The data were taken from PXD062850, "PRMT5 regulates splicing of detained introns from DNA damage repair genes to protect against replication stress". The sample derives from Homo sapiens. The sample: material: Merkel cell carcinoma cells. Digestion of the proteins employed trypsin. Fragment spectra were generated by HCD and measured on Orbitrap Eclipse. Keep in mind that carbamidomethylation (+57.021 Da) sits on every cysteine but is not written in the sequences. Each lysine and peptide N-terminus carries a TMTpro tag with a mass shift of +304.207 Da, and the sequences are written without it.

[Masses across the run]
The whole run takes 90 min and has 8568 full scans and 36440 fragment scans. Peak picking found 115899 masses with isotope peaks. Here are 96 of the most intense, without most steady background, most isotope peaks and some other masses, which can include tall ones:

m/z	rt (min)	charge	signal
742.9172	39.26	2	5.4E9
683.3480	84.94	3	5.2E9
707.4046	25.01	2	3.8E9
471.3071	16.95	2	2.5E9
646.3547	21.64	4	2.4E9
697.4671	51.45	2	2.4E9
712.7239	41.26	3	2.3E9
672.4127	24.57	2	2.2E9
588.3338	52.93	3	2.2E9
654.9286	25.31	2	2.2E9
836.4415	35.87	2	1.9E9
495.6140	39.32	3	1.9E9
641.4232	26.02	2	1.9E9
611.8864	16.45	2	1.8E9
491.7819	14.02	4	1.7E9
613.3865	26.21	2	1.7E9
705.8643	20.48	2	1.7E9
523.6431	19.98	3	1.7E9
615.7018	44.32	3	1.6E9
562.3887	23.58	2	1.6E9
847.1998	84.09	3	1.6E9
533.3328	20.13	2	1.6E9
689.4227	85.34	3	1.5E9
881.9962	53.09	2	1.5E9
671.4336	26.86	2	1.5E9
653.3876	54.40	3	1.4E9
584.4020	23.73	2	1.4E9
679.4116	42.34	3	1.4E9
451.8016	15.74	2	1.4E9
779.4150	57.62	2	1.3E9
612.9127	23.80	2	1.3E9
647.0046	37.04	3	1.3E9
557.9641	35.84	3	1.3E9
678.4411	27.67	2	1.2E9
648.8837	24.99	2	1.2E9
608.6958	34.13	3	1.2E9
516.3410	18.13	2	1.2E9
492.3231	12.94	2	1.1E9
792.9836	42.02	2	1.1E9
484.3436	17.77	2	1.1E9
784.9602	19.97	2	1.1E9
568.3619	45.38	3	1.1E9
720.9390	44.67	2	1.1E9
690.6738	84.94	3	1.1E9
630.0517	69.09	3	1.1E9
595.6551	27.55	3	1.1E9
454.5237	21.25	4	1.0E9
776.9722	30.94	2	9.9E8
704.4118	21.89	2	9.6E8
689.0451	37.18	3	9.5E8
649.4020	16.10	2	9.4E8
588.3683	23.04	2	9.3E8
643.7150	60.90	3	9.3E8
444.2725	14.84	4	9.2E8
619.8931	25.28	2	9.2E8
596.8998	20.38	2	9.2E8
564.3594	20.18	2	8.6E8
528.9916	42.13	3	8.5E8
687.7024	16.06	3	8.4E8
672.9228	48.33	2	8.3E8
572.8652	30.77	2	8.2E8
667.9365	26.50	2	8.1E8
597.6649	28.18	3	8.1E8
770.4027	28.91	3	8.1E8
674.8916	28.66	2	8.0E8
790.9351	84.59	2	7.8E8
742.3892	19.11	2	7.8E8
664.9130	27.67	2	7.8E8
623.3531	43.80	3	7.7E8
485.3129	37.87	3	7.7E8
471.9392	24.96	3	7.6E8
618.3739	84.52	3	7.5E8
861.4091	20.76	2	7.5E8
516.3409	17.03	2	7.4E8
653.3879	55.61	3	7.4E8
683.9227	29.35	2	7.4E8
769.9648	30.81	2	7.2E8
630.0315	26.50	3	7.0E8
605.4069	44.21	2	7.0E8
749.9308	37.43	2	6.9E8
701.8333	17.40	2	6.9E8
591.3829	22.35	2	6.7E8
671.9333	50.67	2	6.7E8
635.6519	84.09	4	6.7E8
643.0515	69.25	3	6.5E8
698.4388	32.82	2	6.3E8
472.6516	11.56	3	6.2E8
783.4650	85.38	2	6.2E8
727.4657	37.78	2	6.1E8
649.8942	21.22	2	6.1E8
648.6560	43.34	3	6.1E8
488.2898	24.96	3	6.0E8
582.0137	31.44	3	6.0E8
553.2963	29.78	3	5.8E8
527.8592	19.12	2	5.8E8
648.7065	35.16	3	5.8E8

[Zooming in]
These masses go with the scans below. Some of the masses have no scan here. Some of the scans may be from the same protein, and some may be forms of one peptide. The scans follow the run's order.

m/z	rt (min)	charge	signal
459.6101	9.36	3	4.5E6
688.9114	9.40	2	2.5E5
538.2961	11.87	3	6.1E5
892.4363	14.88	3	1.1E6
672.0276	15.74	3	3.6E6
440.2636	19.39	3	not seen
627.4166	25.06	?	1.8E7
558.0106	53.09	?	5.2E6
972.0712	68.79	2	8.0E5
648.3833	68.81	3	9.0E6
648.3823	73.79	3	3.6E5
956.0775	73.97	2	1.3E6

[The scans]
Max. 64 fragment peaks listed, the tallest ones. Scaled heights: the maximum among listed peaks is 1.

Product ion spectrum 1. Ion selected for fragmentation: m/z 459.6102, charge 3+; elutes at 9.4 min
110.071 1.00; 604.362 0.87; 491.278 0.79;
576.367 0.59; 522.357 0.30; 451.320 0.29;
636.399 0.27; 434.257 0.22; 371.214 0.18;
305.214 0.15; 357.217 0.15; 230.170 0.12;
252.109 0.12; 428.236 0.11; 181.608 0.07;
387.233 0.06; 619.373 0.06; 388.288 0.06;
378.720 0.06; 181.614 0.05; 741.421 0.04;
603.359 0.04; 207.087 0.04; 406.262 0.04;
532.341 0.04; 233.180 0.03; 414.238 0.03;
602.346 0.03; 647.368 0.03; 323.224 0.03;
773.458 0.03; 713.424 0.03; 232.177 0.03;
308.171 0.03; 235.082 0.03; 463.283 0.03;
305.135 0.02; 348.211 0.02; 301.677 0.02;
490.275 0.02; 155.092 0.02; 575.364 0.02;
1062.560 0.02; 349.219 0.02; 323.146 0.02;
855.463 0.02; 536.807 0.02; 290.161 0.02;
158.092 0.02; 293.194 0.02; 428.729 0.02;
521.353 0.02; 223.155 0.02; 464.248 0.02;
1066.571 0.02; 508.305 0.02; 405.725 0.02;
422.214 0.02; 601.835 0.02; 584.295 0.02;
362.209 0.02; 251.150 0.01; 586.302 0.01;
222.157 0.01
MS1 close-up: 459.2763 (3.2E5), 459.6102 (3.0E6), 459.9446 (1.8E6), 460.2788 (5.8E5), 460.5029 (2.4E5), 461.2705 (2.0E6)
Ion assignments: 451.320 (y1+ +K) | 522.357 (y2+ +A) | 636.399 (y3+ +N) | 773.458 (y4+ +H) | 387.233 (y4++) | 434.257 (b1+ +E) | 491.278 (b2+ +G) | 604.362 (b3+ +L) | 741.421 (b4+ +H) | 371.214 (b4++) | 855.463 (b5+ +N) | 428.236 (b5++) | 619.373 (y3-NH3+) | 378.720 (y4-NH3++) | 362.209 (b4-H2O++) | 406.262 (a1+) | 463.283 (a2+) | 576.367 (a3+) | 713.424 (a4+) | 223.155 (internal-LH-CO) | 251.150 (internal-LH) | 252.109 (internal-HN) | 308.171 (internal-GLH) | 323.146 (internal-HNA) | 422.214 (internal-GLHN) | 110.071 (imm H) | 305.214 (cleaved tag)
Match: EGLHNAK
Chance of being right: 99%
Other possibilities: none
From: Hexokinase-1 (HK1, P19367)

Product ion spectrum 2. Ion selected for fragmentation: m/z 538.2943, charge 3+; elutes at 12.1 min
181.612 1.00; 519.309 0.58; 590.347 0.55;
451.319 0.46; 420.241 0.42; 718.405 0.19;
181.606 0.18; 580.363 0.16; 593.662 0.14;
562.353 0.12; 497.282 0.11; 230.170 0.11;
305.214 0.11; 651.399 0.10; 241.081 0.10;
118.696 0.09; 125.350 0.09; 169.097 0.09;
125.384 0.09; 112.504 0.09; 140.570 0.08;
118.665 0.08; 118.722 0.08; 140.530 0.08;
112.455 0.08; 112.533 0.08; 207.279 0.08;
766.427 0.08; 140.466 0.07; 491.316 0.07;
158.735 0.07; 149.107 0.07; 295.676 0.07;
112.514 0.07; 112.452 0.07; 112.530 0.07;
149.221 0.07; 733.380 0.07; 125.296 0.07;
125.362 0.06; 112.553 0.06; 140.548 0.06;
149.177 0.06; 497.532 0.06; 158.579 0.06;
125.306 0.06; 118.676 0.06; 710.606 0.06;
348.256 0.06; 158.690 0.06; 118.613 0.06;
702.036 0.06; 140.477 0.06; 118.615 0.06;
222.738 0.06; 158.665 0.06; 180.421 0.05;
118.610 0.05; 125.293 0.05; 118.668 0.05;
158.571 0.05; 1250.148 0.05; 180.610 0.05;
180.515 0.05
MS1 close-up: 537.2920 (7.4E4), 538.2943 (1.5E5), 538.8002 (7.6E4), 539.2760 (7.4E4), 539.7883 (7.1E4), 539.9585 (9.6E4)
Ion assignments: 451.319 (y1+ +K) | 580.363 (y2+ +E) | 651.399 (y3+ +A) | 766.427 (y4+ +D) | 420.241 (b1+ +D) | 519.309 (b2+ +V) | 590.347 (b3+ +A) | 718.405 (b4+ +Q) | 491.316 (a2+) | 562.353 (a3+) | 305.214 (cleaved tag)
Match: DVAQEDAEK
Chance of being right: 99%
Other possibilities: none
From: Ral GTPase-activating protein subunit alpha-2 (RALGAPA2, Q2PPJ7)

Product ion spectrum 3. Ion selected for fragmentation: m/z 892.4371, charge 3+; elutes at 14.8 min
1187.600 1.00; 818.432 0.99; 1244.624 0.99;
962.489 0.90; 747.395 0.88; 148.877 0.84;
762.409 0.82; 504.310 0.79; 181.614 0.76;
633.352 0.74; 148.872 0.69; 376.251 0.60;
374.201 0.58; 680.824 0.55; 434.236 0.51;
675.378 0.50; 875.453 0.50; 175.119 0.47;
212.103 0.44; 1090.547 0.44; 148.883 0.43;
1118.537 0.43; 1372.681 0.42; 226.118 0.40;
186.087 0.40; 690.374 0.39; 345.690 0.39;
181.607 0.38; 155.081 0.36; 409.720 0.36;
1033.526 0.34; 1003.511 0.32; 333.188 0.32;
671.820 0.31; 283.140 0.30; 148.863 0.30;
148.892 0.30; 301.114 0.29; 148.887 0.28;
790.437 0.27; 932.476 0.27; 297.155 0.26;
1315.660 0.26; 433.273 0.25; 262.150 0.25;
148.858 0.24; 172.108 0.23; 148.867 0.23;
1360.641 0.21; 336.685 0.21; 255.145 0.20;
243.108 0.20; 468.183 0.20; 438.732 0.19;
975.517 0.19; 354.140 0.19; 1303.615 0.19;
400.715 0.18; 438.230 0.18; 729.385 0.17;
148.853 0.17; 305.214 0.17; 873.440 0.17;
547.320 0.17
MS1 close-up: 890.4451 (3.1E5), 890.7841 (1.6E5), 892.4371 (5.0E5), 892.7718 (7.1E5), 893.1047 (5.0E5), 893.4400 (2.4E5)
Ion assignments: 175.119 (y1+ +R) | 262.150 (y2+ +S) | 333.188 (y3+ +A) | 434.236 (y4+ +T) | 547.320 (y5+ +L) | 675.378 (y7+ +GA) | 762.409 (y8+ +S) | 962.489 (y10+ +AE) | 1033.526 (y11+ +A) | 1090.547 (y12+ +G) | 1187.600 (y13+ +P) | 1244.624 (y14+ +G) | 1315.660 (y15+ +A) | 1372.681 (y16+ +G) | 376.251 (b1+ +A) | 433.273 (b2+ +G) | 504.310 (b3+ +A) | 633.352 (b4+ +E) | 690.374 (b5+ +G) | 747.395 (b6+ +G) | 818.432 (b7+ +A) | 875.453 (b8+ +G) | 932.476 (b9+ +G) | 1003.511 (b10+ +A) | 1118.537 (b11+ +D) | 1303.615 (b13+ +GQ) | 1360.641 (b14+ +G) | 873.440 (y9-H2O+) | 729.385 (b6-H2O+) | 790.437 (a7+) | 975.517 (a10+) | 155.081 (internal-GP) | 186.087 (internal-GQ) | 212.103 (internal-GPG) | 226.118 (internal-AGP) | 243.108 (internal-GQG) | 283.140 (internal-GAGP) | 297.155 (internal-PGAA) | 301.114 (internal-DGQ) | 305.214 (cleaved tag)
Match: AGAEGGAGGADGQGAGPGAAESGALTASR
Chance of being right: 99%
Other possibilities: none
From: Alpha-2C adrenergic receptor (ADRA2C, P18825)

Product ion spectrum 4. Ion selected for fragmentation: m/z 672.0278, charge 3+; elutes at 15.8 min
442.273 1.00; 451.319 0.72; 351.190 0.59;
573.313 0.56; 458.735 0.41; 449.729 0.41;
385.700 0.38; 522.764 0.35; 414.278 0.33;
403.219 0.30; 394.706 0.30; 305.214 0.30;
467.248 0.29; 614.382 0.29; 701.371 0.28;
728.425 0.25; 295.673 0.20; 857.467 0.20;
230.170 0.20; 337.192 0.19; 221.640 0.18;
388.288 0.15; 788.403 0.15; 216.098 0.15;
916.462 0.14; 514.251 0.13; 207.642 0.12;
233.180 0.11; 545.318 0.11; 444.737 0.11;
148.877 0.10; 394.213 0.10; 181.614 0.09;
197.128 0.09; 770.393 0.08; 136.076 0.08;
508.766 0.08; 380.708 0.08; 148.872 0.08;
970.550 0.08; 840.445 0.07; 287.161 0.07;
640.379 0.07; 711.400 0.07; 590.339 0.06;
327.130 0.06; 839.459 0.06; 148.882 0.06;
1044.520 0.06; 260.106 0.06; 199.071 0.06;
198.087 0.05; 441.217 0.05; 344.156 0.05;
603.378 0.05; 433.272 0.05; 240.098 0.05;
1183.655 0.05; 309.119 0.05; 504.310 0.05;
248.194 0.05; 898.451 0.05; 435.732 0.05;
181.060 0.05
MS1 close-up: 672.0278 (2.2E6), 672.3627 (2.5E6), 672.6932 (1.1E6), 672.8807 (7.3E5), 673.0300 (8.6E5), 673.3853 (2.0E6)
Ion assignments: 451.319 (y1+ +K) | 614.382 (y2+ +Y) | 728.425 (y3+ +N) | 857.467 (y4+ +E) | 970.550 (y5+ +L) | 442.273 (b1+ +H) | 221.640 (b1++) | 573.313 (b2+ +M) | 287.161 (b2++) | 701.371 (b3+ +Q) | 351.190 (b3++) | 788.403 (b4+ +S) | 394.706 (b4++) | 916.462 (b5+ +Q) | 458.735 (b5++) | 1044.520 (b6+ +Q) | 522.764 (b6++) | 711.400 (y3-NH3+) | 839.459 (y4-H2O+) | 840.445 (y4-NH3+) | 770.393 (b4-H2O+) | 385.700 (b4-H2O++) | 898.451 (b5-H2O+) | 449.729 (b5-H2O++) | 514.251 (b6-NH3++) | 414.278 (a1+) | 545.318 (a2+) | 198.087 (internal-QS-H2O) | 216.098 (internal-QS) | 260.106 (internal-MQ) | 344.156 (internal-QSQ) | 136.076 (imm Y) | 305.214 (cleaved tag)
Match: HMQSQQLENYK
Chance of being right: 99%
Other possibilities: none
From: Dysbindin (DTNBP1, Q96EV8)

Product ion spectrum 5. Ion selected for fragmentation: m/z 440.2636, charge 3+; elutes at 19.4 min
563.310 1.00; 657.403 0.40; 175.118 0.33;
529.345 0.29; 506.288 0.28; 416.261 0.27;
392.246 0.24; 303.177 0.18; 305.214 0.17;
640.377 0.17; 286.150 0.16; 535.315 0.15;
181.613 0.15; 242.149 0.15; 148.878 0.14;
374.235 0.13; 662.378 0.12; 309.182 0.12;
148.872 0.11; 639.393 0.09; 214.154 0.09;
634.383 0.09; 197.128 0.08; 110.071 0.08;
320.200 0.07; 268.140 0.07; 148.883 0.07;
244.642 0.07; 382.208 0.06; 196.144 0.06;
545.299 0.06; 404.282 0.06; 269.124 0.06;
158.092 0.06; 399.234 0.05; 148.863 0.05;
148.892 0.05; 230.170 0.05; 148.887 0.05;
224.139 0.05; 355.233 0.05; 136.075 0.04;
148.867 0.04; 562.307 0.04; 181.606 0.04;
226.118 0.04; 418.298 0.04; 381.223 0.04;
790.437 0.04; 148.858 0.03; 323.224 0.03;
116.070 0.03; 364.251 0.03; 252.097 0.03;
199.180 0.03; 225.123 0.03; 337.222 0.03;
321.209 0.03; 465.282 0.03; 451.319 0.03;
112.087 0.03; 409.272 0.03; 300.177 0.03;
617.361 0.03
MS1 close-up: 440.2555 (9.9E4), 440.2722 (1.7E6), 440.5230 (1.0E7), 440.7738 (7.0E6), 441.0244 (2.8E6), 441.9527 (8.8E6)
Ion assignments: 175.118 (y1+ +R) | 303.177 (y2+ +Q) | 416.261 (y3+ +L) | 529.345 (y4+ +L) | 657.403 (y5+ +Q) | 392.246 (b1+ +S) | 506.288 (b2+ +N) | 563.310 (b3+ +G) | 662.378 (b4+ +V) | 790.437 (b5+ +Q) | 158.092 (y1-NH3+) | 286.150 (y2-NH3+) | 399.234 (y3-NH3+) | 640.377 (y5-NH3+) | 545.299 (b3-H2O+) | 364.251 (a1+) | 535.315 (a3+) | 634.383 (a4+) | 214.154 (internal-QL-CO) | 242.149 (internal-QL) | 355.233 (internal-QLL) | 112.087 (imm R-NH3) | 305.214 (cleaved tag)
Match: SNGVQLLQR
Chance of being right: 99%
Other possibilities: none
From: Protein unc-45 homolog A (UNC45A, Q9H3U1)

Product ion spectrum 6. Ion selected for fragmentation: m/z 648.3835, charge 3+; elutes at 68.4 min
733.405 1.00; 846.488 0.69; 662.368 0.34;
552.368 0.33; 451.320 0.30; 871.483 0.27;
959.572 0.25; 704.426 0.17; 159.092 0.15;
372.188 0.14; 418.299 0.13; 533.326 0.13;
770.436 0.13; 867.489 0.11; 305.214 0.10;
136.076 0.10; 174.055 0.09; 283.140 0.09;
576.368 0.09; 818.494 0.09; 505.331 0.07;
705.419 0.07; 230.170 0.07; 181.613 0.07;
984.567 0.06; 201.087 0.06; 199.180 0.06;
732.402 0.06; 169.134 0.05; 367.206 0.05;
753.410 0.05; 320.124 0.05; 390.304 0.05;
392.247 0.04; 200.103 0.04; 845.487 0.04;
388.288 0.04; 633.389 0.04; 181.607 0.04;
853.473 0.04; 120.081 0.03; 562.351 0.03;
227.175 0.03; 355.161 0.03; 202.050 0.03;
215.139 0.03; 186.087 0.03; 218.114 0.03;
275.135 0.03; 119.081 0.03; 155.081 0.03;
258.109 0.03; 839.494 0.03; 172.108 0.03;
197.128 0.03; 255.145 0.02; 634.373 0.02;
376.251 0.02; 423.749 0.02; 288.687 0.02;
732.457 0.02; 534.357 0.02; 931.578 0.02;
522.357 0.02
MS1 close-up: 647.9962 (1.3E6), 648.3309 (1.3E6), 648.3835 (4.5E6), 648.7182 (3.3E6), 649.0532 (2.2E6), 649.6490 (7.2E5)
Ion assignments: 451.320 (y1+ +K) | 552.368 (y2+ +T) | 770.436 (y3+ +W(diox)) | 871.483 (y4+ +T) | 984.567 (y5+ +I) | 418.299 (b1+ +I) | 533.326 (b2+ +D) | 662.368 (b3+ +E) | 733.405 (b4+ +A) | 846.488 (b5+ +I) | 959.572 (b6+ +L) | 534.357 (y2-H2O+) | 753.410 (y3-NH3+) | 853.473 (y4-H2O+) | 390.304 (a1+) | 505.331 (a2+) | 634.373 (a3+) | 818.494 (a5+) | 931.578 (a6+) | 197.128 (internal-IT-H2O) | 199.180 (internal-IL-CO) | 201.087 (internal-EA) | 215.139 (internal-IT) | 227.175 (internal-IL) | 320.124 (internal-TW(diox)) | 159.092 (imm W) | 305.214 (cleaved tag)
Match: IDEAILITW(diox)TK
Chance of being right: 90%
Other possibilities: none
From: Hexokinase-1 (HK1, P19367)

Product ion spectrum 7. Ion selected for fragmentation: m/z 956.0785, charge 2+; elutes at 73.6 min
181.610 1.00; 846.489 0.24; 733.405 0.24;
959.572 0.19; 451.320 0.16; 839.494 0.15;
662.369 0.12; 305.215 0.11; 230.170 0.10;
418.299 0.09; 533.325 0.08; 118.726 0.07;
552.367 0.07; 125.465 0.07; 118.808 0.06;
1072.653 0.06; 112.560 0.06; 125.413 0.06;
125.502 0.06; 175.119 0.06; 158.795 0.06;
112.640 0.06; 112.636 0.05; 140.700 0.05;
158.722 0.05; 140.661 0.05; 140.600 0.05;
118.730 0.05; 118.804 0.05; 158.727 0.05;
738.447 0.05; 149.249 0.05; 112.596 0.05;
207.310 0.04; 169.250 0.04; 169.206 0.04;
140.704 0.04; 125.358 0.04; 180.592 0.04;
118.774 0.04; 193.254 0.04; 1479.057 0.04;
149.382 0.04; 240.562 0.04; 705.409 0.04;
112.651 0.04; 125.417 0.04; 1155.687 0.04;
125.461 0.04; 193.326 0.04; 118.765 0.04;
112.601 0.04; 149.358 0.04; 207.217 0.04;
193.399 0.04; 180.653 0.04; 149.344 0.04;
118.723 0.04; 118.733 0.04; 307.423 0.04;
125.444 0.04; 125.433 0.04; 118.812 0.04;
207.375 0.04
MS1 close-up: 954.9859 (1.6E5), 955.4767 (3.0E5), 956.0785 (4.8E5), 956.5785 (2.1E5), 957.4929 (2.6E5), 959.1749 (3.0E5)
Compared with scan 6, the neutral mass is about 31.99 Da lighter. Shared peaks include scan 6's b1+, b2+, b3+, b4+, b5+, b6+, y1+ and y2+. Shifted by that mass: that scan's y3+ to 738.447, y4+ to 839.494.
Ion assignments: 451.320 (y1+ +K) | 552.367 (y2+ +T) | 738.447 (y3+ +W) | 839.494 (y4+ +T) | 418.299 (b1+ +I) | 533.325 (b2+ +D) | 662.369 (b3+ +E) | 733.405 (b4+ +A) | 846.489 (b5+ +I) | 959.572 (b6+ +L) | 1072.653 (b7+ +I) | 1155.687 (b8-H2O+) | 705.409 (a4+) | 305.215 (cleaved tag)
Match: IDEAILITWTK
Chance of being right: 99%
Other possibilities: none
From: Hexokinase-1 (HK1, P19367)

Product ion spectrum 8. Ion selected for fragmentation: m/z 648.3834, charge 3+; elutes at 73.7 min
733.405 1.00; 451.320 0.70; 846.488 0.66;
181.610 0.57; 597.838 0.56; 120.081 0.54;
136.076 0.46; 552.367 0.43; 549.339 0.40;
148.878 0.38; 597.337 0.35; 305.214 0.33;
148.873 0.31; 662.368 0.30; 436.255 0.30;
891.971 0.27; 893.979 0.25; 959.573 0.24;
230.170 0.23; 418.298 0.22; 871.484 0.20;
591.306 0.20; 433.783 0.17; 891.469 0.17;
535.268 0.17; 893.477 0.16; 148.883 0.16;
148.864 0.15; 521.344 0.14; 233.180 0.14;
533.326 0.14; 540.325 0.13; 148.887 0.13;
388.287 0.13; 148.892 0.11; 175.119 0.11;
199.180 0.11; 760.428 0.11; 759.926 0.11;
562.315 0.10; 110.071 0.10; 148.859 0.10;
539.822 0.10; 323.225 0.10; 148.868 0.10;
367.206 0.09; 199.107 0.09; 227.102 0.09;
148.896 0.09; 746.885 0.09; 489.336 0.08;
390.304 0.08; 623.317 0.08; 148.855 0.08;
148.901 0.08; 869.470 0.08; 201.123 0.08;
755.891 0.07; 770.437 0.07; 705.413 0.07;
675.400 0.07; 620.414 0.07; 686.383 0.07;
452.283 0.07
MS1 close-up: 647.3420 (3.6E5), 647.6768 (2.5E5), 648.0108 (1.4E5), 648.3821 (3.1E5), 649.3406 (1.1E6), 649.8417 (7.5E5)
The same precursor as scan 6, but 5 min later. Shared peaks include that scan's b3+, b4+, b5+, b6+, y1+, y2+, y3+ and y4+.
Ion assignments: 451.320 (y1+ +K) | 552.367 (y2+ +T) | 770.437 (y3+ +W(diox)) | 871.484 (y4+ +T) | 418.298 (b1+ +I) | 533.326 (b2+ +D) | 662.368 (b3+ +E) | 733.405 (b4+ +A) | 846.488 (b5+ +I) | 959.573 (b6+ +L) | 540.325 (y6-H2O++) | 390.304 (a1+) | 705.413 (a4+) | 305.214 (cleaved tag)
Match: IDEAILITW(diox)TK
Chance of being right: 90%
Other possibilities: none
From: Hexokinase-1 (HK1, P19367)

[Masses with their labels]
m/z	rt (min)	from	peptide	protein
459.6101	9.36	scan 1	EGLHNAK	HK1
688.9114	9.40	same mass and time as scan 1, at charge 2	EGLHNAK	HK1
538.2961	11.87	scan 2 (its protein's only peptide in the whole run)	DVAQEDAEK	RALGAPA2 (rests on one peptide)
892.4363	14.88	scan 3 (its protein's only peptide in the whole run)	AGAEGGAGGADGQGAGPGAAESGALTASR	ADRA2C (rests on one peptide)
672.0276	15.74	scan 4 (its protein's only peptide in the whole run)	HMQSQQLENYK	DTNBP1 (rests on one peptide)
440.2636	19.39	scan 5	SNGVQLLQR	UNC45A
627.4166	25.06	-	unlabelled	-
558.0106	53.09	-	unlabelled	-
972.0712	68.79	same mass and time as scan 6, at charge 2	IDEAILITW(diox)TK	HK1
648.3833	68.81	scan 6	IDEAILITW(diox)TK	HK1
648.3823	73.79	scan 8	IDEAILITW(diox)TK	HK1
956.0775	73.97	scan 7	IDEAILITWTK	HK1

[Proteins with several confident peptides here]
- Scans 1, 6, 7 and 8: 2 peptides of Hexokinase-1 (HK1, P19367). These scans cover residues 163-173 and 347-353 of its 917 residues.